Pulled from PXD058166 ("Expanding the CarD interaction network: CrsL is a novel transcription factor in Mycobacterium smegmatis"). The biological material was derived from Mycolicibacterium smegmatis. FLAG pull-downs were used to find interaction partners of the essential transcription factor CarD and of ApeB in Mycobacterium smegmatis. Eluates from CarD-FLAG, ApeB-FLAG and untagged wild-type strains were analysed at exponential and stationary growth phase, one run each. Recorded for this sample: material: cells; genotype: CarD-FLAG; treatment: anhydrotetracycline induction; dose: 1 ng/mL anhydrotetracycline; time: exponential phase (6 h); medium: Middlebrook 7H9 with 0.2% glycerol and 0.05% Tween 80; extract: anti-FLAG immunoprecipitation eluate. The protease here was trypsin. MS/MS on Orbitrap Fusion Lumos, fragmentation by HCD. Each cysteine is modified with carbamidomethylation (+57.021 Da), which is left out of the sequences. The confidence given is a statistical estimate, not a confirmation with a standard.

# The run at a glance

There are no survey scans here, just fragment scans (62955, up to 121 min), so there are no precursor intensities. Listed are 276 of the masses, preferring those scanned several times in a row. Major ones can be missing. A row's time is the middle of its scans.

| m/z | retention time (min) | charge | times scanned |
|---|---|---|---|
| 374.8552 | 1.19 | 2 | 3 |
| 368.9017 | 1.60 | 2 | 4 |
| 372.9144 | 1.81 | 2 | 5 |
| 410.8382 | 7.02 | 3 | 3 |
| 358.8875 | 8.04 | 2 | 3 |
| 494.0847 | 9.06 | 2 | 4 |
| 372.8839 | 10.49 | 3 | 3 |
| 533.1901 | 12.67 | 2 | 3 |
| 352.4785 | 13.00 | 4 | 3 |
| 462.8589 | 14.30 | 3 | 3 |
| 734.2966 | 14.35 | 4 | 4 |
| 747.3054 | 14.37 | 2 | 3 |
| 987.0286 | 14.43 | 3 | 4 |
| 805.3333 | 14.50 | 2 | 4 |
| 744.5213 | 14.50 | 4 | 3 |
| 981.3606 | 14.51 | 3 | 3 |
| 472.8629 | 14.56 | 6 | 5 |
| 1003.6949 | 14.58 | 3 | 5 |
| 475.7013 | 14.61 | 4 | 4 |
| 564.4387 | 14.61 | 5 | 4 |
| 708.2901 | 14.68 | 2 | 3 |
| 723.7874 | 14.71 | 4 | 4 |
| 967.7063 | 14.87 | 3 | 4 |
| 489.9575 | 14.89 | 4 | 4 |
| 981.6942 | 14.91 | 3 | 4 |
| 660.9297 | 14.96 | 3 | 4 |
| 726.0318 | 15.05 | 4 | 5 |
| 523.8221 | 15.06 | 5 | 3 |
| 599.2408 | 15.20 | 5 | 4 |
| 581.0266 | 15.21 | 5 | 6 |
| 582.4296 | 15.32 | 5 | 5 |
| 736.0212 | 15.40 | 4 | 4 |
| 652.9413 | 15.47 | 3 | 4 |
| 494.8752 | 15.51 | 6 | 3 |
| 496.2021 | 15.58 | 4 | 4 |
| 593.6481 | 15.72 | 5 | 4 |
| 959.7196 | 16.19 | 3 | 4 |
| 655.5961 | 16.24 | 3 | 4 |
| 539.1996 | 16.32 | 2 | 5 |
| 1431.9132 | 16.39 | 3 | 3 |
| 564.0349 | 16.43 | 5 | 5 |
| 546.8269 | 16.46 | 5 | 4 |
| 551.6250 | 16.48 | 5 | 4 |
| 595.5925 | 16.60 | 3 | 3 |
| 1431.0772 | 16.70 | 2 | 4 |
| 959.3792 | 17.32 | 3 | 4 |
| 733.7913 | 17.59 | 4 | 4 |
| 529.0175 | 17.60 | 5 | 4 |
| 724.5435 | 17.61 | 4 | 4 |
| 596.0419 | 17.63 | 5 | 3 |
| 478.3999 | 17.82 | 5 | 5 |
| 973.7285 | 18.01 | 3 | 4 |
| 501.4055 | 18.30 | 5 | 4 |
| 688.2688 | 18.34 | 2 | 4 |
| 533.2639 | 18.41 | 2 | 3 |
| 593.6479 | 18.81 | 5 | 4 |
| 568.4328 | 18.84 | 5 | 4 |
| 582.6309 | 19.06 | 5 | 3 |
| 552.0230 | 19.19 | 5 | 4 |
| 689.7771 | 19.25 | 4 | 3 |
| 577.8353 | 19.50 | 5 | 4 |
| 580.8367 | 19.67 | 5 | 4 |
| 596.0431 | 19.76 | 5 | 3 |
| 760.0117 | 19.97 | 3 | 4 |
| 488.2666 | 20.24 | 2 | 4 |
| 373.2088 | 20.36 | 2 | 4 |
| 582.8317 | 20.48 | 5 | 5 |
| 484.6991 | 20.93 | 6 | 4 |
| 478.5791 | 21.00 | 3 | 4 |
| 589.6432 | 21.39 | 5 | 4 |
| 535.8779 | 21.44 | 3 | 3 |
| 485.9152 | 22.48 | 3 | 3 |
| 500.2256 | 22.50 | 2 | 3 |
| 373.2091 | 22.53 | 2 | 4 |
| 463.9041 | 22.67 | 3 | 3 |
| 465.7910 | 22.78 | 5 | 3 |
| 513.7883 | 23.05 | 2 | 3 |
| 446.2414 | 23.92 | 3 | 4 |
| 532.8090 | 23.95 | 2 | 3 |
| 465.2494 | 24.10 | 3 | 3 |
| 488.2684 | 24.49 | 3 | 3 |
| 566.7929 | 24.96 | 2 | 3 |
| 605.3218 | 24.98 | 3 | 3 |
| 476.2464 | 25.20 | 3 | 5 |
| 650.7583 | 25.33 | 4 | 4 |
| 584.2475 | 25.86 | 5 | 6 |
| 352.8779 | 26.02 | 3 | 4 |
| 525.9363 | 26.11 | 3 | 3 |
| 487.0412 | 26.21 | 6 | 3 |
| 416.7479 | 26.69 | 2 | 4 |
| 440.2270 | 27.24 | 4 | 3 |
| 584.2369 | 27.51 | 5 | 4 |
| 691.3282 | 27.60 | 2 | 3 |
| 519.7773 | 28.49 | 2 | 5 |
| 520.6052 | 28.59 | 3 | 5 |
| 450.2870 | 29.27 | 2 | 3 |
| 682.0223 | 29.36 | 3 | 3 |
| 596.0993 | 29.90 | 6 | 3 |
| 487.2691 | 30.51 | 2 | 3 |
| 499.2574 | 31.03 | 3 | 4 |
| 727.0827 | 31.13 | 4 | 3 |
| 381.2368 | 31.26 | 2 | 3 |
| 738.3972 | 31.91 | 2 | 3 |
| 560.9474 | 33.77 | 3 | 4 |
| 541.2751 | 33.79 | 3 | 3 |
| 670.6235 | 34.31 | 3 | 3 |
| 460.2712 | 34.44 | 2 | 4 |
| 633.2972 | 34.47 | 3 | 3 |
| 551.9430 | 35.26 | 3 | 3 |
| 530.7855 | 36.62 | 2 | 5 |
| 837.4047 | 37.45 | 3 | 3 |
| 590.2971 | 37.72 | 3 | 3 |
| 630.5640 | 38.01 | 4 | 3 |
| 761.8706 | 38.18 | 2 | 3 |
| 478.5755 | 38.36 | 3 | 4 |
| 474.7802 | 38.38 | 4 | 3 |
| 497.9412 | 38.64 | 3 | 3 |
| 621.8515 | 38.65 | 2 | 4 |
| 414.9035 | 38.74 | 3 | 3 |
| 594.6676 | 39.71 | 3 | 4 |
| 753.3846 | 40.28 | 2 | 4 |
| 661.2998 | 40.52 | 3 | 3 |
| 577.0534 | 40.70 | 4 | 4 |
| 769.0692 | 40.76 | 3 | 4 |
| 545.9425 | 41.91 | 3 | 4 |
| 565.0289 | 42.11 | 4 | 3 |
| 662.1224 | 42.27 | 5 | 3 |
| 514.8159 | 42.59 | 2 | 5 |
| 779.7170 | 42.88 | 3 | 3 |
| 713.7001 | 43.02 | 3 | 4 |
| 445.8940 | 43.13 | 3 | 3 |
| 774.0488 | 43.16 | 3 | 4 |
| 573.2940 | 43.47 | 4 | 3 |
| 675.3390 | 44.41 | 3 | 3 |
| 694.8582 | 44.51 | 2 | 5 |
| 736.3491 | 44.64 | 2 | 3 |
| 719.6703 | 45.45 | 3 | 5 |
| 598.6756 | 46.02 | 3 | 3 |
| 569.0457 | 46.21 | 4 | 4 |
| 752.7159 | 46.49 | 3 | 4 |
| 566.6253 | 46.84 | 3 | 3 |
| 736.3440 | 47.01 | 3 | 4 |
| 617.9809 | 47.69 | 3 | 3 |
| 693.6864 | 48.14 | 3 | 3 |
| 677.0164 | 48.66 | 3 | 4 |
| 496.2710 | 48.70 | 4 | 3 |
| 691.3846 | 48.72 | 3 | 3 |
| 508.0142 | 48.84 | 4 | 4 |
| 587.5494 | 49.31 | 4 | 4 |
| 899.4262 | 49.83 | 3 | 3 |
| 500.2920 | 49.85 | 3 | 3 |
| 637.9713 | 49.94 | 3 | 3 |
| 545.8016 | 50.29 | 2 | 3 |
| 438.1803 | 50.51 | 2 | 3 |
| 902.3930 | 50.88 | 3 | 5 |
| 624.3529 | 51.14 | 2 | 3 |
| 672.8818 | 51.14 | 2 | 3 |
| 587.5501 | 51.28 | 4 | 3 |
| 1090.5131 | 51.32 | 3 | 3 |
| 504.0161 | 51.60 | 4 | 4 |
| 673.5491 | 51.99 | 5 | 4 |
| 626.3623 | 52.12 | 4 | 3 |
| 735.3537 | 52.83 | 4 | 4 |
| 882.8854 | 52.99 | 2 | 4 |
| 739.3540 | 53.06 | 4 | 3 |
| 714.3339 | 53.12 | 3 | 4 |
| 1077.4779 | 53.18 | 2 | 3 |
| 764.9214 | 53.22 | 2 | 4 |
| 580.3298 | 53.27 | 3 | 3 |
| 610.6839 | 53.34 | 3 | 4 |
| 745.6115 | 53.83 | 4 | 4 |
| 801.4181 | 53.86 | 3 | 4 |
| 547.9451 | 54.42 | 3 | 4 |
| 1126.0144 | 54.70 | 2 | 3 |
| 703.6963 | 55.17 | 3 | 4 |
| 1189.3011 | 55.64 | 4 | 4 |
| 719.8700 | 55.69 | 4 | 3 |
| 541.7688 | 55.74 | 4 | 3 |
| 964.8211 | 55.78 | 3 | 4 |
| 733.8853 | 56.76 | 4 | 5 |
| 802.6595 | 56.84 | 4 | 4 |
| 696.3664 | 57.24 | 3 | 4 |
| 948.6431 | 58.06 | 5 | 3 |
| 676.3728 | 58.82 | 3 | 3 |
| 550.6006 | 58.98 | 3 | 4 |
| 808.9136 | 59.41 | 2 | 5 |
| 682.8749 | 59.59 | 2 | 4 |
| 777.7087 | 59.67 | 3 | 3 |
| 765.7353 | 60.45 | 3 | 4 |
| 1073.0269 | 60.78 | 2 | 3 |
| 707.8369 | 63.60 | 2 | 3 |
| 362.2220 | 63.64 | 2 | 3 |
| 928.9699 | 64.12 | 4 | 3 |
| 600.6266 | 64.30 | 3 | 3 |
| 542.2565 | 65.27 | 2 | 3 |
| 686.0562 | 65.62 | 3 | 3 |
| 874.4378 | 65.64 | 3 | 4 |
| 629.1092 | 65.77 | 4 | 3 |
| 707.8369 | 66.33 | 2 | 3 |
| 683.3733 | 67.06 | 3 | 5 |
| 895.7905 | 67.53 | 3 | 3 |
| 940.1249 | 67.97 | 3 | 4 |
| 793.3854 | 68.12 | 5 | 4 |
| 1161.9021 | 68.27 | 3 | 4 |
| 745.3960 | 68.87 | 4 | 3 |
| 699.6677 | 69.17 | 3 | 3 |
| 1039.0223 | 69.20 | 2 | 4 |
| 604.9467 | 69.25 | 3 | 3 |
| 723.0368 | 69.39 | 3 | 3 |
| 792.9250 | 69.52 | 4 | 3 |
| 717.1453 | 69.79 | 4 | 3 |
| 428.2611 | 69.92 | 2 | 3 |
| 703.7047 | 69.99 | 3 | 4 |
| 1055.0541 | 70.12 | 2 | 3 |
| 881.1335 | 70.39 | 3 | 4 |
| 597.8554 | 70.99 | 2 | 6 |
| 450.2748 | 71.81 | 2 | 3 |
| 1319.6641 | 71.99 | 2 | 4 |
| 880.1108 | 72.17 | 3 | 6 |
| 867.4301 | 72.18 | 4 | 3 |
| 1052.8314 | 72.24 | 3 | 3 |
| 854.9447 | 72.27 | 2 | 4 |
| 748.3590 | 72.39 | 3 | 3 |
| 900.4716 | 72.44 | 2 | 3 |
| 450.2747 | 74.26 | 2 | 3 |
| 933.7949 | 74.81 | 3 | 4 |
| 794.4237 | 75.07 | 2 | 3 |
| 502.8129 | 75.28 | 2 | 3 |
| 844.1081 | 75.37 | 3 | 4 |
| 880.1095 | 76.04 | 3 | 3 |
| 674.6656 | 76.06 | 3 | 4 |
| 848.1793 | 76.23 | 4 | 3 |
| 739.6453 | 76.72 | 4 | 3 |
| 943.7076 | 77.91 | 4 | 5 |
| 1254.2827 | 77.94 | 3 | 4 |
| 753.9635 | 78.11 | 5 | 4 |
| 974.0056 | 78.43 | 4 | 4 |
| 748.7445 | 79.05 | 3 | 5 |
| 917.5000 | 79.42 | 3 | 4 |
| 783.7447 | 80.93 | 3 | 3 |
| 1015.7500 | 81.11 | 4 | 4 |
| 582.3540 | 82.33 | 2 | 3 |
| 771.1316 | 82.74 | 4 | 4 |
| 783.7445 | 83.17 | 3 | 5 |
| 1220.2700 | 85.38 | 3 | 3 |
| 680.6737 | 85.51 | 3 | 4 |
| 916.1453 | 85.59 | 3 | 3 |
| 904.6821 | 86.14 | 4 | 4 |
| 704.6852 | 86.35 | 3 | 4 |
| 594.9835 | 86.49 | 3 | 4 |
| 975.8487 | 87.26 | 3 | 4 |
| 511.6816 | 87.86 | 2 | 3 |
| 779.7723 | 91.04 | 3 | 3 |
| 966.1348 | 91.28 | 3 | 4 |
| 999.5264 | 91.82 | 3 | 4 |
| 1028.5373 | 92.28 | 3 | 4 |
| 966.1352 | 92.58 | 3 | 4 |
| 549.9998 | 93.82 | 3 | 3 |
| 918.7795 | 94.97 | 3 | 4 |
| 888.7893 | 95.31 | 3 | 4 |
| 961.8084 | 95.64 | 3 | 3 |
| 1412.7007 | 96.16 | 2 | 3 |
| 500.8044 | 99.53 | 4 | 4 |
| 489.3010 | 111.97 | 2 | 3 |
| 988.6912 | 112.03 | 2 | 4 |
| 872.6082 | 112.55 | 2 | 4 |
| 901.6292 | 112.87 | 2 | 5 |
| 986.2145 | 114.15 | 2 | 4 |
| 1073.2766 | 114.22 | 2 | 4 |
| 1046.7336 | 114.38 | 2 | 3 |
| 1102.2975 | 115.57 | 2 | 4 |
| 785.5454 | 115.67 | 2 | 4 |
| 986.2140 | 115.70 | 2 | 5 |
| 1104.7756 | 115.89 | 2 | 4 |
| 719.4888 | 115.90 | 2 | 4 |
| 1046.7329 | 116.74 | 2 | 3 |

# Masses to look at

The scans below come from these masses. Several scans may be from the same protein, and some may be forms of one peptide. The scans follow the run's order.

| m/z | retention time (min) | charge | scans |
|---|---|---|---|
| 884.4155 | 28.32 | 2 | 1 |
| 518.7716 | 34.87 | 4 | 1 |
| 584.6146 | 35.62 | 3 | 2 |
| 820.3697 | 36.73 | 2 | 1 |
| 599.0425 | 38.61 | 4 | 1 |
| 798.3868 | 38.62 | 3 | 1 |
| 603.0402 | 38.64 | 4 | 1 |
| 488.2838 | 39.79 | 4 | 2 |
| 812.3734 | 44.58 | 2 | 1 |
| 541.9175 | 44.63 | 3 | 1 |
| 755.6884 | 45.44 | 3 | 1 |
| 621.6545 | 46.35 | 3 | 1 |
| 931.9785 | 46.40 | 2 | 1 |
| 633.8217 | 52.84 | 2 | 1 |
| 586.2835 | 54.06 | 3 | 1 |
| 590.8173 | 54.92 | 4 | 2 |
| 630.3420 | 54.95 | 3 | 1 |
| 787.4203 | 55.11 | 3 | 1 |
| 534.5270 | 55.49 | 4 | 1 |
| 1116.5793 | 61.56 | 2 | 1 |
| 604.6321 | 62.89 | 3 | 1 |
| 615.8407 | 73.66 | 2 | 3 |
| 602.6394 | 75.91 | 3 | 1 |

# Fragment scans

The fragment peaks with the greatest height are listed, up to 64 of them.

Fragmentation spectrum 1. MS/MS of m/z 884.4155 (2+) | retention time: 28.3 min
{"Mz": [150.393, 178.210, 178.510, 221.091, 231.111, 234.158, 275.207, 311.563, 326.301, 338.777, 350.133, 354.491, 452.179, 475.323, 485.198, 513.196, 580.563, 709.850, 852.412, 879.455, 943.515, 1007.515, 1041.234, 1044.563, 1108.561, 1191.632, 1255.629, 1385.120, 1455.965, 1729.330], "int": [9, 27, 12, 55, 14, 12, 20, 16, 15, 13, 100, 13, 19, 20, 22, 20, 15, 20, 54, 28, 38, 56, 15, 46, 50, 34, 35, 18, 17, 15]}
Peptide candidates:
1. YGEYFTGAM[+15.9949]GAESIKK 0.99
From: DNA-directed RNA polymerase subunit beta' (rpoC, A0QS66)
Annotated peaks: 350.133 [b3+] | 1007.515 [y10+] | 221.091 [b2+] | 852.412 [precursor-CH4SO++] | 1108.561 [y11+] | 1044.563 [y11-CH4SO+] | 943.515 [y10-CH4SO+] | 1255.629 [y12+] | 1191.632 [y12-CH4SO+] | 879.455 [y8+] | 485.198 [a4+] | 513.196 [b4+] | 475.323 [y4+] | 275.207 [y2+] | 709.850 [y13++]

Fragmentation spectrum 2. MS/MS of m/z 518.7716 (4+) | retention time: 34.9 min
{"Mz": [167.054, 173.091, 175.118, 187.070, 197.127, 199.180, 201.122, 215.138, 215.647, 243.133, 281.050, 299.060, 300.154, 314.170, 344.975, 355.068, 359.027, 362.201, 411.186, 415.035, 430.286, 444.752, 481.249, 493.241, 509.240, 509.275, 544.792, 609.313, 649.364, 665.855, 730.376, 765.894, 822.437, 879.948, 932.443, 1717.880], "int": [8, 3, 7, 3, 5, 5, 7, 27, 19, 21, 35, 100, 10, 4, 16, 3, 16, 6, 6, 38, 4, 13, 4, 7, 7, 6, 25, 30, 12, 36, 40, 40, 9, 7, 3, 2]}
Peptide candidates:
1. LEADLAELEAEGAKSDVRR 0.99
From: DNA-directed RNA polymerase subunit beta' (rpoC, A0QS66)
Annotated peaks: 765.894 [y14++] | 730.376 [y13++] | 665.855 [y12++] | 609.313 [y11++] | 215.138 [a2+] | 544.792 [y10++] | 243.133 [b2+] | 215.647 [y3++] | 444.752 [y8++] | 300.154 [internal ADL] | 822.437 [y15++] | 175.118 [y1+] | 879.948 [y16++] | 509.275 [y9++] | 411.186 [b4-H2O+] | 430.286 [y3+] | 314.170 [b3+] | 187.070 [internal AD]

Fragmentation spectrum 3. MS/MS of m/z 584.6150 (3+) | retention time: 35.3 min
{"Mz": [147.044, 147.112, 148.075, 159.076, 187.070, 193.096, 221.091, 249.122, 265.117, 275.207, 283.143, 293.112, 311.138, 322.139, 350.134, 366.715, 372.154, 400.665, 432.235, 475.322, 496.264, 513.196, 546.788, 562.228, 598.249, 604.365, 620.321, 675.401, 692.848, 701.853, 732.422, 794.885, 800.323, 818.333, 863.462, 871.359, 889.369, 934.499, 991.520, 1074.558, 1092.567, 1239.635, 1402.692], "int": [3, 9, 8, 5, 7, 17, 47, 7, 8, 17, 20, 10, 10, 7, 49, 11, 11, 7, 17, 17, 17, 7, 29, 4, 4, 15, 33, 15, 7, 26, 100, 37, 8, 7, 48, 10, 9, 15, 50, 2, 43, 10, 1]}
Relative to scan 1, this peptide measures about 15.99 Da lighter. Recurring here: that scan's b2+, b3+, b4+, y2+ and y4+. Shifted by that mass, divided by the ion's charge: that scan's y8+ to 863.462, y10+ to 991.520, y11+ to 1092.567, y12+ to 1239.635, y13++ to 701.853.
Peptide candidates:
1. YGEYFTGAMGAESIKK 0.99
From: DNA-directed RNA polymerase subunit beta' (rpoC, A0QS66)
Annotated peaks: 732.422 [y7+] | 991.520 [y10+] | 350.134 [b3+] | 863.462 [y8+] | 221.091 [b2+] | 1092.567 [y11+] | 794.885 [y15++] | 620.321 [y12++] | 546.788 [y11++] | 701.853 [y13++] | 283.143 [internal YF-CO] | 475.322 [y4+] | 275.207 [y2+] | 496.264 [y10++] | 432.235 [y8++] | 193.096 [a2+] | 934.499 [y9+] | 604.365 [y5+] | 675.401 [y6+] | 366.715 [y7++] | 311.138 [internal YF] | 1239.635 [y12+] | 293.112 [internal EY] | 871.359 [b8-H2O+] | 889.369 [b8+] | 147.112 [y1+] | 800.323 [b7-H2O+] | 265.117 [internal EY-CO] | 692.848 [y13-H2O++] | 249.122 [internal FT] | 818.333 [b7+] | 513.196 [b4+] | 322.139 [a3+] | 187.070 [internal GE] | 159.076 [internal TG] | 1074.558 [y11-H2O+] | 1402.692 [y13+]

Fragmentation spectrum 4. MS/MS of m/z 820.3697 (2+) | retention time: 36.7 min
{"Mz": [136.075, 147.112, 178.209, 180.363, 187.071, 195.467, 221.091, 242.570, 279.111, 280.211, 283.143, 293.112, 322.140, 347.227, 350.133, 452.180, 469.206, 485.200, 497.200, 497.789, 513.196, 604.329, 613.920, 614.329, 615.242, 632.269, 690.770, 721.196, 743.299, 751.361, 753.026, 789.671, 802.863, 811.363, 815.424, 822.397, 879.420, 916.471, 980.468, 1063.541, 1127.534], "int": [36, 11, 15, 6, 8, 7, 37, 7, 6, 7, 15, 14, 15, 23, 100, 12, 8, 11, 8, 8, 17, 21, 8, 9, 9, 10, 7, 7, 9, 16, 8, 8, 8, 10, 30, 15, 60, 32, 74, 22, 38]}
Against scan 1, the neutral mass is about 128.09 Da lighter. The peaks in common include that scan's b2+, b3+ and b4+. Moved by the same mass: that scan's y2+ to 147.112 (y1+ here), y4+ to 347.227 (y3+ here), y8+ to 751.361 (y7+ here), y10+ to 879.420 (y9+ here), y11+ to 980.468 (y10+ here).
Peptide candidates:
1. YGEYFTGAM[+15.9949]GAESIK 0.99
From: DNA-directed RNA polymerase subunit beta' (rpoC, A0QS66)
Annotated peaks: 350.133 [b3+] | 980.468 [y10+] | 879.420 [y9+] | 1127.534 [y11+] | 221.091 [b2+] | 136.075 [imm(Y)] | 916.471 [y10-CH4SO+] | 815.424 [y9-CH4SO+] | 347.227 [y3+] | 1063.541 [y11-CH4SO+] | 604.329 [y6+] | 513.196 [b4+] | 751.361 [y7+] | 322.140 [a3+] | 822.397 [y8+] | 293.112 [internal EY] | 147.112 [y1+] | 485.200 [a4+] | 811.363 [precursor-H2O++] | 743.299 [b6-H2O+] | 187.071 [internal GE] | 469.206 [internal YFTG] | 497.200 [internal GEYF]

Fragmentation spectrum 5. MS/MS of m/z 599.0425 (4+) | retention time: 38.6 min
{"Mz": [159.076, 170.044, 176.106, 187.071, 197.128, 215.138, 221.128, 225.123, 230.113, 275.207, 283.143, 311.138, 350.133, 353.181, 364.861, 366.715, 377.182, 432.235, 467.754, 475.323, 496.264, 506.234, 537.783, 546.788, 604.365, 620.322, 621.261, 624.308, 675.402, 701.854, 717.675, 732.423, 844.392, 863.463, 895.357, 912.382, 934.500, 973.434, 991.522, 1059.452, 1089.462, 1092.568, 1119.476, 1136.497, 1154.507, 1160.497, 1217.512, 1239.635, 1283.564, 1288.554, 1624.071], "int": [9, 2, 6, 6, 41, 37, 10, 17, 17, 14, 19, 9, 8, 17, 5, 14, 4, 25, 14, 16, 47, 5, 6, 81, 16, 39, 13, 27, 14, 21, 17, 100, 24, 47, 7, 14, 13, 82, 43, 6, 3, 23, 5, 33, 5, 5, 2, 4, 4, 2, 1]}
Compared with scan 3, this peptide measures about 641.32 Da heavier. Recurring here: scan 3's y9+, y10+, y10++, y11+, y11++, y12+, y12++ and y13++. Shifted by that mass: that scan's b4+ to 1154.507 (b9+ here).
Peptide candidates:
1. ELQDRYGEYFTGAMGAESIKK 0.99
From: DNA-directed RNA polymerase subunit beta' (rpoC, A0QS66)
Annotated peaks: 732.423 [y7+] | 973.434 [b8-H2O+] | 546.788 [y11++] | 863.463 [y8+] | 496.264 [y10++] | 991.522 [y10+] | 620.322 [y12++] | 215.138 [a2+] | 1136.497 [b9-H2O+] | 624.308 [b5-H2O+] | 432.235 [y8++] | 844.392 [b7-H2O+] | 1092.568 [y11+] | 701.854 [y13++] | 283.143 [internal YF-CO] | 717.675 [y19+++] | 225.123 [b2-H2O+] | 353.181 [b3-H2O+] | 230.113 [internal TGA] | 604.365 [y5+] | 475.323 [y4+] | 467.754 [y9++] | 675.402 [y6+] | 275.207 [y2+] | 366.715 [y7++] | 934.500 [y9+] | 159.076 [internal TG] | 311.138 [internal YF] | 350.133 [internal YGE] | 537.783 [y11-H2O++] | 187.071 [internal GE] | 506.234 [internal RYGE] | 1154.507 [b9+] | 364.861 [y11+++] | 377.182 [internal FTGA] | 1283.564 [b10-H2O+] | 1239.635 [y12+]

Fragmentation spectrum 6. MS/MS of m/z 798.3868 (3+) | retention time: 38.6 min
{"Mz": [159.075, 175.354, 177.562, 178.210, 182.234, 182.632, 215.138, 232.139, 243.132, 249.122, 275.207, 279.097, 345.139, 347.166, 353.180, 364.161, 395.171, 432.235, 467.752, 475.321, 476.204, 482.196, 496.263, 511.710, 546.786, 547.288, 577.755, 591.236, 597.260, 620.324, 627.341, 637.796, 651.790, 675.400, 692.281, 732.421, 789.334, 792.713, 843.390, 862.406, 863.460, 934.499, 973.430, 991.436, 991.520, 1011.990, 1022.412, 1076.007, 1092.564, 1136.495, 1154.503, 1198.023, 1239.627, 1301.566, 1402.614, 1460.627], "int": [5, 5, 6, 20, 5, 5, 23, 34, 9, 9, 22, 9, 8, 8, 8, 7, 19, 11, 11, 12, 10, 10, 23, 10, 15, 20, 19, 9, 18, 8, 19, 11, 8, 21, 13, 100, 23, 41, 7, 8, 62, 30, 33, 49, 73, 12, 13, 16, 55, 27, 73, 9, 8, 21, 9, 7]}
The same neutral mass as scan 5, at another charge and at about the same time. The peaks in common include scan 5's y9+, y9++, y10+, y10++, y11+, y11++, y12+ and y12++.
Peptide candidates:
1. ELQDRYGEYFTGAMGAESIKK 0.99
From: DNA-directed RNA polymerase subunit beta' (rpoC, A0QS66)
Annotated peaks: 732.421 [y7+] | 991.520 [y10+] | 1154.503 [b9+] | 863.460 [y8+] | 1092.564 [y11+] | 991.436 [b8+] | 792.713 [precursor-NH3+++] | 973.430 [b8-H2O+] | 934.499 [y9+] | 1136.495 [b9-H2O+] | 215.138 [a2+] | 496.263 [y10++] | 275.207 [y2+] | 675.400 [y6+] | 1301.566 [b10+] | 547.288 [y11++ M+1] | 577.755 [b9++] | 1076.007 [y19++] | 546.786 [y11++] | 475.321 [y4+] | 432.235 [y8++] | 467.752 [y9++] | 243.132 [b2+] | 249.122 [internal FT] | 1402.614 [b11+] | 353.180 [b3-H2O+] | 620.324 [y12++] | 345.139 [internal GAES] | 862.406 [b7+] | 1239.627 [y12+] | 159.075 [internal TG]

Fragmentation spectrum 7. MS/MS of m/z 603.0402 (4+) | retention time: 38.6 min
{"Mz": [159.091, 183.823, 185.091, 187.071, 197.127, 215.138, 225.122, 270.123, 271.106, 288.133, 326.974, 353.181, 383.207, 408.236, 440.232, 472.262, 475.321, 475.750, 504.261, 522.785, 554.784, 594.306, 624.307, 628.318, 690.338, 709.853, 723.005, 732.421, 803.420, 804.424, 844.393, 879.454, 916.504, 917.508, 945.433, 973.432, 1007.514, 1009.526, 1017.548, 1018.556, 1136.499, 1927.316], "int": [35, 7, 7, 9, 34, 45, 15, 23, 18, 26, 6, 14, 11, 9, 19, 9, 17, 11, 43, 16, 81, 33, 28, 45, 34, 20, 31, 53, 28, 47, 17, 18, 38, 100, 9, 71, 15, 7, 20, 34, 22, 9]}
Against scan 5, this peptide measures about 15.99 Da heavier. Shared peaks include scan 5's y4+ and y7+. Moved by the same mass, divided by the ion's charge: scan 5's y8+ to 879.454, y8++ to 440.232, y9++ to 475.750, y10+ to 1007.514, y10++ to 504.261.
Peptide candidates:
1. ELQDRYGEYFTGAM[+15.9949]GAESIKK 0.90
From: DNA-directed RNA polymerase subunit beta' (rpoC, A0QS66)
Annotated peaks: 554.784 [y11++] | 973.432 [b8-H2O+] | 732.421 [y7+] | 215.138 [a2+] | 628.318 [y12++] | 504.261 [y10++] | 723.005 [y19+++] | 624.307 [b5-H2O+] | 1136.499 [b9-H2O+] | 709.853 [y13++] | 440.232 [y8++] | 879.454 [y8+] | 844.393 [b7-H2O+] | 475.321 [y4+] | 522.785 [y11-CH4SO++] | 225.122 [b2-H2O+] | 1007.514 [y10+] | 353.181 [b3-H2O+] | 475.750 [y9++] | 472.262 [y10-CH4SO++] | 187.071 [internal GE] | 408.236 [y8-CH4SO++]

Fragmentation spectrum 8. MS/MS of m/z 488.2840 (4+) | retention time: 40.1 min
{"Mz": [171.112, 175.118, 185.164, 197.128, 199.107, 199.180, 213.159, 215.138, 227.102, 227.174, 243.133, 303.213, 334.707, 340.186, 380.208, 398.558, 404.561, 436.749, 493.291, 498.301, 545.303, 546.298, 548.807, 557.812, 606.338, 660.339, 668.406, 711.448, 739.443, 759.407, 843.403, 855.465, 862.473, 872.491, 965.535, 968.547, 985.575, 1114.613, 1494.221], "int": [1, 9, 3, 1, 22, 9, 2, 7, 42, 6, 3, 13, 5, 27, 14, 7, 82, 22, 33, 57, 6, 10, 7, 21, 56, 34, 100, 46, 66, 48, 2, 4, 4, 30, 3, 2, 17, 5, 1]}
Peptide candidates:
1. RLIDLGAPEIIVNNEKR 0.99
From: DNA-directed RNA polymerase subunit beta' (rpoC, A0QS66)
Annotated peaks: 668.406 [b6+] | 404.561 [y10+++] | 739.443 [b7+] | 498.301 [b4+] | 606.338 [y10++] | 759.407 [y6+] | 711.448 [a7+] | 227.102 [internal PE] | 660.339 [y5+] | 493.291 [y8++] | 872.491 [y7+] | 340.186 [internal PEI] | 199.107 [internal PE-CO] | 436.749 [y7++] | 557.812 [y9++] | 985.575 [y8+] | 380.208 [y6++] | 303.213 [y2+] | 546.298 [y4+] | 199.180 [internal LI-CO] | 175.118 [y1+] | 548.807 [y9-H2O++] | 215.138 [internal EI-CO] | 227.174 [internal LI] | 1114.613 [y9+] | 334.707 [b6++] | 855.465 [y7-NH3+] | 243.133 [internal EI] | 965.535 [b9+] | 185.164 [internal IV-CO] | 213.159 [internal IV] | 968.547 [y8-NH3+] | 171.112 [internal LG]

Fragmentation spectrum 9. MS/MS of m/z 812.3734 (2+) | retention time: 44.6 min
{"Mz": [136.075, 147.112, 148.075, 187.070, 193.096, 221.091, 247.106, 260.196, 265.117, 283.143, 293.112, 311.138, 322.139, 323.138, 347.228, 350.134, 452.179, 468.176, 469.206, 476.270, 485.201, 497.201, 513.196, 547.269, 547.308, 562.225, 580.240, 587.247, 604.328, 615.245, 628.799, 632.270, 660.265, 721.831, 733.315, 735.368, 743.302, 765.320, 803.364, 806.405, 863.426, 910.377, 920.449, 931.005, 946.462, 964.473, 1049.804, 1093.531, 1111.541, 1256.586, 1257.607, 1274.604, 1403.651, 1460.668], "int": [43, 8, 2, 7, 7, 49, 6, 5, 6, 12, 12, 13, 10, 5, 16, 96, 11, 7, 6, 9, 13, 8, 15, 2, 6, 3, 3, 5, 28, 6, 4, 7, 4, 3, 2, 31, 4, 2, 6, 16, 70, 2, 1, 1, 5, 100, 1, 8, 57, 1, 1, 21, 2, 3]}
Relative to scan 4, this peptide measures about 15.99 Da lighter. Shared peaks include scan 4's b2+, b3+, b4+, y1+, y3+ and y6+. Shifted by that mass: scan 4's y7+ to 735.368, y8+ to 806.405, y9+ to 863.426, y10+ to 964.473, y11+ to 1111.541.
Peptide candidates:
1. YGEYFTGAMGAESIK 0.99
From: DNA-directed RNA polymerase subunit beta' (rpoC, A0QS66)
Annotated peaks: 964.473 [y10+] | 350.134 [b3+] | 863.426 [y9+] | 1111.541 [y11+] | 221.091 [b2+] | 136.075 [imm(Y)] | 735.368 [y7+] | 604.328 [y6+] | 1274.604 [y12+] | 806.405 [y8+] | 347.228 [y3+] | 513.196 [b4+] | 485.201 [a4+] | 311.138 [internal YF] | 283.143 [internal YF-CO] | 293.112 [internal EY] | 322.139 [a3+] | 476.270 [y4+] | 497.201 [internal GEYF] | 1093.531 [y11-H2O+] | 147.112 [y1+] | 187.070 [internal GE] | 632.270 [a5+] | 193.096 [a2+] | 469.206 [internal YFTG] | 803.364 [precursor-H2O++] | 547.308 [y5+] | 265.117 [internal EY-CO] | 946.462 [y10-H2O+] | 260.196 [y2+] | 628.799 [y12-H2O++] | 743.302 [b6-H2O+] | 660.265 [b5+] | 1460.668 [y14+] | 721.831 [y14-H2O++] | 547.269 [y11-H2O++] | 1403.651 [y13+] | 1256.586 [y12-H2O+]

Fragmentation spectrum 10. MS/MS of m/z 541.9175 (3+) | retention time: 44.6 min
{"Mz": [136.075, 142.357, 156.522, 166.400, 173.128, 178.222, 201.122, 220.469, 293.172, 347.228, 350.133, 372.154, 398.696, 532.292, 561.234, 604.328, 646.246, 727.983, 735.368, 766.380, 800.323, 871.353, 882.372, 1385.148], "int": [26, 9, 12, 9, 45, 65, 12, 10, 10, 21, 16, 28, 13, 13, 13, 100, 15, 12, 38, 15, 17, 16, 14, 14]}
The same neutral mass as scan 9, at another charge and at about the same time. Shared peaks include that scan's b3+, y3+, y6+ and y7+.
Peptide candidates:
1. YGEYFTGAMGAESIK 0.90
From: DNA-directed RNA polymerase subunit beta' (rpoC, A0QS66)
Annotated peaks: 604.328 [y6+] | 173.128 [internal SI-CO] | 735.368 [y7+] | 136.075 [imm(Y)] | 347.228 [y3+] | 800.323 [b7-H2O+] | 871.353 [b8-H2O+] | 350.133 [b3+] | 201.122 [internal SI]

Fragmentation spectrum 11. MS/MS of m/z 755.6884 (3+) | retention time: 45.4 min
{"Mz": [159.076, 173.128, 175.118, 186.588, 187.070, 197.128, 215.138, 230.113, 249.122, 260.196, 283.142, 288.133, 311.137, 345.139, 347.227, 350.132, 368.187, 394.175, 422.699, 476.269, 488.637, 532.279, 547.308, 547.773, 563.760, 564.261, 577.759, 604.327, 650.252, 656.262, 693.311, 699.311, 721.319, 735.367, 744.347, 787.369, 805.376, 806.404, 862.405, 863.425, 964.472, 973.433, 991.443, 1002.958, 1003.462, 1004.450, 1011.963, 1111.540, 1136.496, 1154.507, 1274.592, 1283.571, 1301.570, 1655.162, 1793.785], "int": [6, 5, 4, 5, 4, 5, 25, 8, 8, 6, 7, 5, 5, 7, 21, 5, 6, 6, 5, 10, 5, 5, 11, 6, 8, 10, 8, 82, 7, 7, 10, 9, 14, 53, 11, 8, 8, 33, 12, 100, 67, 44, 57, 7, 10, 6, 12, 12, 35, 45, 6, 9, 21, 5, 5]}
Against scan 6, the neutral mass is about 128.10 Da lighter. Shared peaks include that scan's b7+, b8+, b9+, b9++ and b10+. Moved by the same mass, divided by the ion's charge: that scan's y4+ to 347.227 (y3+ here), y6+ to 547.308 (y5+ here), y7+ to 604.327 (y6+ here), y8+ to 735.367 (y7+ here), y8++ to 368.187 (y7++ here).
Peptide candidates:
1. ELQDRYGEYFTGAMGAESIK 0.99
From: DNA-directed RNA polymerase subunit beta' (rpoC, A0QS66)
Annotated peaks: 863.425 [y9+] | 604.327 [y6+] | 964.472 [y10+] | 991.443 [b8+] | 735.367 [y7+] | 1154.507 [b9+] | 973.433 [b8-H2O+] | 1136.496 [b9-H2O+] | 806.404 [y8+] | 215.138 [a2+] | 1301.570 [b10+] | 347.227 [y3+] | 721.319 [b12-H2O++] | 1111.540 [y11+] | 1011.963 [y18++] | 862.405 [b7+] | 547.308 [y5+] | 476.269 [y4+] | 1003.462 [y18-H2O++ M+1] | 1283.571 [b10-H2O+] | 230.113 [internal TGA] | 805.376 [b6+] | 577.759 [b9++] | 787.369 [b6-H2O+] | 249.122 [internal FT] | 1002.958 [y18-H2O++] | 283.142 [internal YF-CO] | 345.139 [internal GAES] | 159.076 [internal TG] | 260.196 [y2+] | 368.187 [y7++] | 1274.592 [y12+] | 350.132 [internal YGE] | 311.137 [internal YF] | 422.699 [b7-H2O++] | 187.070 [internal GE]

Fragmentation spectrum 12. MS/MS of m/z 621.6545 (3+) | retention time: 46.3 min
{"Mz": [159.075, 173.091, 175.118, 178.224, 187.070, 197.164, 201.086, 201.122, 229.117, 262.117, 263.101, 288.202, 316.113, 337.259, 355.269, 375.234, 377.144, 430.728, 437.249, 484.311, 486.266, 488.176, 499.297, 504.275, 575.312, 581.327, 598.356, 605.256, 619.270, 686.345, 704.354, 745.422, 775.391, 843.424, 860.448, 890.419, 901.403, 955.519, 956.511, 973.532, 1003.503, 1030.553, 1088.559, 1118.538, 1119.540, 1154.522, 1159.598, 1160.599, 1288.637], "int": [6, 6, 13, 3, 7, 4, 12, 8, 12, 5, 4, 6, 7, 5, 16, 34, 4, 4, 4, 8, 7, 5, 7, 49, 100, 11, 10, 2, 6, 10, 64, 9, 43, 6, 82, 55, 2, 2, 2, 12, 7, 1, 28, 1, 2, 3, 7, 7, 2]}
Peptide candidates:
1. KLIENFDIDAEAESLR 0.99
From: DNA-directed RNA polymerase subunit beta' (rpoC, A0QS66)
Annotated peaks: 575.312 [y5+] | 860.448 [b7+] | 704.354 [y6+] | 890.419 [y8+] | 504.275 [y4+] | 775.391 [y7+] | 375.234 [y3+] | 1088.559 [b9+] | 355.269 [b3+] | 175.118 [y1+] | 201.086 [internal AE] | 229.117 [internal DI] | 973.532 [b8+] | 581.327 [b5-NH3+] | 686.345 [y6-H2O+] | 598.356 [b5+] | 745.422 [b6+] | 484.311 [b4+] | 201.122 [internal SL] | 187.070 [internal DA] | 1160.599 [b10+ M+1] | 1003.503 [y9+] | 1159.598 [b10+] | 316.113 [internal DAE] | 486.266 [y4-H2O+] | 159.075 [internal DA-CO] | 173.091 [internal AE-CO] | 288.202 [y2+] | 843.424 [b7-NH3+] | 262.117 [internal NF] | 337.259 [b3-H2O+] | 263.101 [internal FD] | 377.144 [internal NFD] | 430.728 [b7++] | 955.519 [b8-H2O+] | 956.511 [b8-NH3+] | 1288.637 [b11+] | 1119.540 [y10+ M+1] | 1118.538 [y10+]

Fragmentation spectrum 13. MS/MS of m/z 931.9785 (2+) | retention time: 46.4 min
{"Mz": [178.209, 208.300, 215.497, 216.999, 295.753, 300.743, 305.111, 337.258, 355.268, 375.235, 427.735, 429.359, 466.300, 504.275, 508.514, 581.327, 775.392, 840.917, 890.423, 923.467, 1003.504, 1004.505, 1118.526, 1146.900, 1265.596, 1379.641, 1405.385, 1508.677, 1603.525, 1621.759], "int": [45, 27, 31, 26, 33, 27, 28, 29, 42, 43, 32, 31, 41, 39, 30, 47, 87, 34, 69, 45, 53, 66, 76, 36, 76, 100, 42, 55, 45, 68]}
Same neutral mass as scan 12, at another charge and at about the same time. The peaks in common include scan 12's b3+, y3+, y4+, y7+, y8+, y9+ and y10+.
Peptide candidates:
1. KLIENFDIDAEAESLR 0.99
From: DNA-directed RNA polymerase subunit beta' (rpoC, A0QS66)
Annotated peaks: 1379.641 [y12+] | 775.392 [y7+] | 1265.596 [y11+] | 1118.526 [y10+] | 890.423 [y8+] | 1621.759 [y14+] | 1004.505 [y9+ M+1] | 1508.677 [y13+] | 1003.504 [y9+] | 581.327 [b5-NH3+] | 923.467 [precursor-NH3++] | 375.235 [y3+] | 355.268 [b3+] | 466.300 [b4-H2O+] | 504.275 [y4+] | 337.258 [b3-H2O+]

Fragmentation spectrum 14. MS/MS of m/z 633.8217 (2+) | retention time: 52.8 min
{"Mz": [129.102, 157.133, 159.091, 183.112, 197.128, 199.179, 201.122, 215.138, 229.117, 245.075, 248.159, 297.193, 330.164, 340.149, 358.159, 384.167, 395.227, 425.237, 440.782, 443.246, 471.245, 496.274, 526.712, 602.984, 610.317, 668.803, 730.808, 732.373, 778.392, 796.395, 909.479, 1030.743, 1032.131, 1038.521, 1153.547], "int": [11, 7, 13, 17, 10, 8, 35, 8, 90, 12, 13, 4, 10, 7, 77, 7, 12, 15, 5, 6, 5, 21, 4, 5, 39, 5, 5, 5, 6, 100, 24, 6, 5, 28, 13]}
Peptide candidates:
1. LDEIWNTFTK 0.99
From: DNA-directed RNA polymerase subunit beta' (rpoC, A0QS66)
Annotated peaks: 796.395 [y6+] | 229.117 [b2+] | 358.159 [b3+] | 610.317 [y5+] | 201.122 [a2+] | 1038.521 [y8+] | 909.479 [y7+] | 496.274 [y4+] | 1153.547 [y9+] | 248.159 [y2+] | 159.091 [imm(W)] | 245.075 [internal DE] | 395.227 [y3+] | 129.102 [y1-H2O+] | 330.164 [a3+] | 340.149 [b3-H2O+] | 443.246 [a4+] | 471.245 [b4+]

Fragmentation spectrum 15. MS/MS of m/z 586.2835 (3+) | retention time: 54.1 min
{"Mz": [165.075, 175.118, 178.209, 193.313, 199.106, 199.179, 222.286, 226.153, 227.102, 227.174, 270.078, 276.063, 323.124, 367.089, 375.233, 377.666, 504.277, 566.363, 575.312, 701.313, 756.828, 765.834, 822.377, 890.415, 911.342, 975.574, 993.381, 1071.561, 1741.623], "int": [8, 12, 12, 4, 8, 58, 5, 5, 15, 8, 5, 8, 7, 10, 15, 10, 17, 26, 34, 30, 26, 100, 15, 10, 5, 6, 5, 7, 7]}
Compared with scan 12, the neutral mass is about 106.11 Da lighter. The peaks in common include scan 12's y1+, y3+, y4+, y5+ and y8+.
Peptide candidates:
1. LIENFDIDAEAESLR with a sodium ion in place of a proton (+21.982 Da) (unlocalised) 0.90
From: DNA-directed RNA polymerase subunit beta' (rpoC, A0QS66)
Annotated peaks: 765.834 [y13++] | 199.179 [a2+] | 575.312 [y5+] | 701.313 [y12++] | 756.828 [y13-H2O++] | 504.277 [y4+] | 822.377 [y14++] | 375.233 [y3+] | 175.118 [y1+] | 890.415 [y8+] | 227.174 [b2+]

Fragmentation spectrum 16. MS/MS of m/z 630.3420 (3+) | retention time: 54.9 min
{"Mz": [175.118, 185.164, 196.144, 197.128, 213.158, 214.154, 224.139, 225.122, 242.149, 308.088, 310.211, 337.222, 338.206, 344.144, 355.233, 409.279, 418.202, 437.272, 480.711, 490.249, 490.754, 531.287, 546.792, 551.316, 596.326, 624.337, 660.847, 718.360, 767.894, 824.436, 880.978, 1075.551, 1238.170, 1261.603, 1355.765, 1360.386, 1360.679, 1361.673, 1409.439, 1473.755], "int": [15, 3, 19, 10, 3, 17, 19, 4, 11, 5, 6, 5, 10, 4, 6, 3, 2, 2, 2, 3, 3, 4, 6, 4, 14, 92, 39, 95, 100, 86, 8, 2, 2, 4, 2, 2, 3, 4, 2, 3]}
Peptide candidates:
1. QLIVDEVLYRELQDR 0.99
From: DNA-directed RNA polymerase subunit beta' (rpoC, A0QS66)
Annotated peaks: 767.894 [y12++] | 718.360 [y11++] | 624.337 [precursor-H2O+++] | 824.436 [y13++] | 660.847 [y10++] | 224.139 [b2-H2O+] | 214.154 [a2+] | 175.118 [y1+] | 596.326 [y9++] | 242.149 [b2+] | 338.206 [b3-NH3+] | 880.978 [y14++] | 546.792 [y8++] | 355.233 [b3+] | 337.222 [b3-H2O+] | 344.144 [internal VDE] | 225.122 [b2-NH3+] | 551.316 [b5-H2O+] | 531.287 [y4+] | 185.164 [internal IV-CO] | 490.754 [y7++ M+1] | 213.158 [internal IV] | 490.249 [y7++] | 1075.551 [y8-NH3+] | 437.272 [b4-NH3+] | 418.202 [y3+]

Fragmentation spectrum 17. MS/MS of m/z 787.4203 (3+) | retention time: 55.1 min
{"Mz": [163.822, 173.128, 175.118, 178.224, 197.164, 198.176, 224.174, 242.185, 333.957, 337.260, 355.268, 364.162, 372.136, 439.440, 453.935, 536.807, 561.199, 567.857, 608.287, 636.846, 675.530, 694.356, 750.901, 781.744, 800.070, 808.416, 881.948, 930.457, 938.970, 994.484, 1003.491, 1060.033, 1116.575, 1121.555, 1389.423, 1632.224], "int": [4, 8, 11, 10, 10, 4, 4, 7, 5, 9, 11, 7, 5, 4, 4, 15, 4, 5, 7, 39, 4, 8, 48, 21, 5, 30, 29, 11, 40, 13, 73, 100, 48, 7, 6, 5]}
Peptide candidates:
1. KLIENFDIDAEAESLREVIR 0.99
From: DNA-directed RNA polymerase subunit beta' (rpoC, A0QS66)
Annotated peaks: 1060.033 [y18++] | 1003.491 [y17++] | 750.901 [y13++] | 1116.575 [y19++] | 938.970 [y16++] | 636.846 [y11++] | 808.416 [y14++] | 881.948 [y15++] | 781.744 [precursor-NH3+++] | 536.807 [y9++] | 994.484 [y17-H2O++] | 355.268 [b3+] | 175.118 [y1+] | 930.457 [y16-NH3++] | 337.260 [b3-H2O+] | 694.356 [y12++] | 242.185 [b2+] | 224.174 [b2-H2O+]

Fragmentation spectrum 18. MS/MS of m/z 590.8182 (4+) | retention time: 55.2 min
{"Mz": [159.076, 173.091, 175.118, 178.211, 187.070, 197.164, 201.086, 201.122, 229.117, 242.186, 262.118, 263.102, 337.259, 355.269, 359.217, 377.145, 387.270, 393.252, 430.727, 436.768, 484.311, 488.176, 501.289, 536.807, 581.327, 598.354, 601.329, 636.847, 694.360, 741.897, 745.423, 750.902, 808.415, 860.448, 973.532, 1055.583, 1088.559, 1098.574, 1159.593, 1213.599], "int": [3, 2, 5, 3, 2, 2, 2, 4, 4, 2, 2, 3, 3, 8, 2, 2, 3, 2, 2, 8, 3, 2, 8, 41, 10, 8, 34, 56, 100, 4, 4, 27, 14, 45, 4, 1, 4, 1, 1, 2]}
The same neutral mass as scan 17, in a different charge state and at about the same time. The peaks in common include that scan's b2+, b3+, y1+, y9++, y11++, y12++, y13++ and y14++.
Peptide candidates:
1. KLIENFDIDAEAESLREVIR 0.99
From: DNA-directed RNA polymerase subunit beta' (rpoC, A0QS66)
Annotated peaks: 694.360 [y12++] | 636.847 [y11++] | 860.448 [b7+] | 536.807 [y9++] | 601.329 [y10++] | 750.902 [y13++] | 808.415 [y14++] | 581.327 [b5-NH3+] | 436.768 [y7++] | 501.289 [y8++] | 355.269 [b3+] | 598.354 [b5+] | 175.118 [y1+] | 201.122 [internal SL] | 745.423 [b6+] | 1088.559 [b9+] | 973.532 [b8+] | 229.117 [internal DI] | 741.897 [y13-H2O++] | 263.102 [internal FD] | 484.311 [b4+] | 159.076 [internal DA-CO] | 337.259 [b3-H2O+] | 387.270 [y3+] | 201.086 [internal AE] | 242.186 [b2+] | 187.070 [internal DA] | 430.727 [b7++] | 262.118 [internal NF] | 377.145 [internal NFD] | 173.091 [internal AE-CO] | 393.252 [y6++] | 1055.583 [y9-NH3+] | 1159.593 [b10+]

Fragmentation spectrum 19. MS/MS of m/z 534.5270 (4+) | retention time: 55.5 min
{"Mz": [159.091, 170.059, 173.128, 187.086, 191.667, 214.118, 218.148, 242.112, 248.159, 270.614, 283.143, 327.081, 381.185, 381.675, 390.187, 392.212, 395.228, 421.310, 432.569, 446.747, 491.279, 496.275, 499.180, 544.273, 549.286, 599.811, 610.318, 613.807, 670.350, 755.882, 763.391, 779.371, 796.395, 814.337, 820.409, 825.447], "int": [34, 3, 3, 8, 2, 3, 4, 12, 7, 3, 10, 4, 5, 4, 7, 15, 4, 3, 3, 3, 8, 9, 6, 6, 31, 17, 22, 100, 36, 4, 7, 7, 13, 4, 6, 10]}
Relative to scan 14, the neutral mass is about 868.45 Da heavier. Recurring here: that scan's y2+, y3+, y4+, y5+ and y6+.
Peptide candidates:
1. AQRELDRLDEIWNTFTK 0.90
From: DNA-directed RNA polymerase subunit beta' (rpoC, A0QS66)
Annotated peaks: 613.807 [b10++] | 670.350 [b11++] | 159.091 [imm(W)] | 549.286 [b9++] | 610.318 [y5+] | 796.395 [y6+] | 496.275 [y4+] | 248.159 [y2+] | 779.371 [y6-NH3+] | 390.187 [y6-NH3++] | 763.391 [b12++] | 820.409 [b13++] | 395.228 [y3+]

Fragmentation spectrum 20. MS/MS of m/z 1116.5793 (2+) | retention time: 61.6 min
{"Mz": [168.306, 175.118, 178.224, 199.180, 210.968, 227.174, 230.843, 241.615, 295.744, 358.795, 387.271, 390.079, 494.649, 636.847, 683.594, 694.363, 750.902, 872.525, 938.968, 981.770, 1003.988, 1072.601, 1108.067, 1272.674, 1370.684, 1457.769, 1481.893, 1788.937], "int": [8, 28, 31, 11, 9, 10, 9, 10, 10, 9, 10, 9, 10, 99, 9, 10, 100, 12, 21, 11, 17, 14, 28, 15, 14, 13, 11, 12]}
Against scan 17, this peptide measures about 128.10 Da lighter. Shared peaks include that scan's y1+, y11++, y12++, y13++ and y16++. Shifted by that mass: scan 17's b3+ to 227.174 (b2+ here).
Peptide candidates:
1. LIENFDIDAEAESLREVIR 0.99
From: DNA-directed RNA polymerase subunit beta' (rpoC, A0QS66)
Annotated peaks: 750.902 [y13++] | 636.847 [y11++] | 175.118 [y1+] | 1108.067 [precursor-NH3++] | 938.968 [y16++] | 1272.674 [y11+] | 1370.684 [y12-NH3+] | 1072.601 [y9+] | 872.525 [y7+] | 199.180 [a2+] | 694.363 [y12++] | 227.174 [b2+] | 387.271 [y3+]

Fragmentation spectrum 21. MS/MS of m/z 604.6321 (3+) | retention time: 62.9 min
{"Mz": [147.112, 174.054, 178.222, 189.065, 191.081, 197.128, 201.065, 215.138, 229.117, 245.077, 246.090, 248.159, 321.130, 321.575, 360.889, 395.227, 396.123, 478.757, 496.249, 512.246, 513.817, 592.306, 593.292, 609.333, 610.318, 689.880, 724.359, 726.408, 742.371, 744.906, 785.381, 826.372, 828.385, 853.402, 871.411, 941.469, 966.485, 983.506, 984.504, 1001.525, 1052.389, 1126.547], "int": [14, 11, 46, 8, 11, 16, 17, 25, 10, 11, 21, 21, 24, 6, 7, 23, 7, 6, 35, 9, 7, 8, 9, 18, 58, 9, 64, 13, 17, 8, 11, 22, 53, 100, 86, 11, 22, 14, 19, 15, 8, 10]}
Relative to scan 19, this peptide measures about 323.20 Da lighter. Recurring here: scan 19's y2+, y3+ and y5+.
Peptide candidates:
1. ELDRLDEIW[+31.9898]NTFTK 0.90
From: DNA-directed RNA polymerase subunit beta' (rpoC, A0QS66)
Annotated peaks: 853.402 [b7-H2O+] | 871.411 [b7+] | 724.359 [b6-H2O+] | 610.318 [y5+] | 828.385 [y6+] | 496.249 [b4-H2O+] | 215.138 [a2+] | 395.227 [y3+] | 966.485 [b8-H2O+] | 248.159 [y2+] | 984.504 [b8+] | 609.333 [b5-H2O+] | 742.371 [b6+] | 147.112 [y1+] | 245.077 [internal DE] | 941.469 [y7+] | 785.381 [y12++] | 229.117 [internal LD] | 593.292 [y5-NH3+] | 592.306 [y5-H2O+]

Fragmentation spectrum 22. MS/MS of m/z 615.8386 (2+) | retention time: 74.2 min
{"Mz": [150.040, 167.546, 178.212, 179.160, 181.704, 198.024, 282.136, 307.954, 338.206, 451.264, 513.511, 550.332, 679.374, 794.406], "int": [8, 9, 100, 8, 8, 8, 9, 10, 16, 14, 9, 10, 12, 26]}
Peptide candidates:
1. [-17.0265]-QLIVDEVLYR 0.99
From: DNA-directed RNA polymerase subunit beta' (rpoC, A0QS66)
Annotated peaks: 794.406 [y6+] | 338.206 [b3+] | 451.264 [y3+] | 679.374 [y5+] | 550.332 [y4+]

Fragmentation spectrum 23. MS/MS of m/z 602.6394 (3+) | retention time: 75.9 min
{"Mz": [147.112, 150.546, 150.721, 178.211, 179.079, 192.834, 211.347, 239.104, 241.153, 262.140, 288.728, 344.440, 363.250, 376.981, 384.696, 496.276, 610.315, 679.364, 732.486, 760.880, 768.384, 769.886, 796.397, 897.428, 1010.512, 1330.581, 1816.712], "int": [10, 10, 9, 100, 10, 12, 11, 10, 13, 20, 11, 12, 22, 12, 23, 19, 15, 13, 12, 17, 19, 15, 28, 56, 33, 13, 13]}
Peptide candidates:
1. [+26.0157]-ELDRLDEIWNTFTK 0.35
From: DNA-directed RNA polymerase subunit beta' (rpoC, A0QS66), if the peptide is right
Annotated peaks: 897.428 [b7+] | 1010.512 [b8+] | 796.397 [y6+] | 384.696 [b6++] | 768.384 [b6+] | 496.276 [y4+] | 610.315 [y5+] | 241.153 [a2+] | 147.112 [y1+]

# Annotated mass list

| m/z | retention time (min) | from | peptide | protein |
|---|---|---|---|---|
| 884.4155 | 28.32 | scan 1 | YGEYFTGAM[+15.9949]GAESIKK | rpoC |
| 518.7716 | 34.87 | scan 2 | LEADLAELEAEGAKSDVRR | rpoC |
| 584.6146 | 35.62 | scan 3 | YGEYFTGAMGAESIKK | rpoC |
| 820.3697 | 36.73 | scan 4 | YGEYFTGAM[+15.9949]GAESIK | rpoC |
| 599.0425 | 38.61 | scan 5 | ELQDRYGEYFTGAMGAESIKK | rpoC |
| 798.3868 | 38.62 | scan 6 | ELQDRYGEYFTGAMGAESIKK | rpoC |
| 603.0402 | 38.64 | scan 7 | ELQDRYGEYFTGAM[+15.9949]GAESIKK | rpoC |
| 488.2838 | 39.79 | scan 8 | RLIDLGAPEIIVNNEKR | rpoC |
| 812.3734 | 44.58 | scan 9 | YGEYFTGAMGAESIK | rpoC |
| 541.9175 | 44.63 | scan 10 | YGEYFTGAMGAESIK | rpoC |
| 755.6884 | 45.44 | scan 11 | ELQDRYGEYFTGAMGAESIK | rpoC |
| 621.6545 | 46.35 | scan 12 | KLIENFDIDAEAESLR | rpoC |
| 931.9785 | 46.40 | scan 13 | KLIENFDIDAEAESLR | rpoC |
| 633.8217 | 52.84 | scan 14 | LDEIWNTFTK | rpoC |
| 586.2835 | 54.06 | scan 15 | LIENFDIDAEAESLR + a sodium ion in place of a proton (+21.982 Da) (site open) | rpoC |
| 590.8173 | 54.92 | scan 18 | KLIENFDIDAEAESLREVIR | rpoC |
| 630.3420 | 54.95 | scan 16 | QLIVDEVLYRELQDR | rpoC |
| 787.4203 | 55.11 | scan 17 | KLIENFDIDAEAESLREVIR | rpoC |
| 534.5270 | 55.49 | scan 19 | AQRELDRLDEIWNTFTK | rpoC |
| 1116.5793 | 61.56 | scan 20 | LIENFDIDAEAESLREVIR | rpoC |
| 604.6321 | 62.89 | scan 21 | ELDRLDEIW[+31.9898]NTFTK | rpoC |
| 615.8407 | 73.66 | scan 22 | [-17.0265]-QLIVDEVLYR | rpoC |
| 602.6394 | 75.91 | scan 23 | [+26.0157]-ELDRLDEIWNTFTK (only a guess) | rpoC, if the peptide is right |

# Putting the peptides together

- Scans 1, 2, 3, 4, 5, 6, 7, 8, 9, 10, 11, 12, 13, 14, 15, 16, 17, 18, 19, 20, 21 and 22: 15 peptides of DNA-directed RNA polymerase subunit beta' (rpoC, A0QS66). These scans cover residues 177-195, 212-228, 233-282 and 356-372 of its 1317 residues. Scan 23 may belong here too.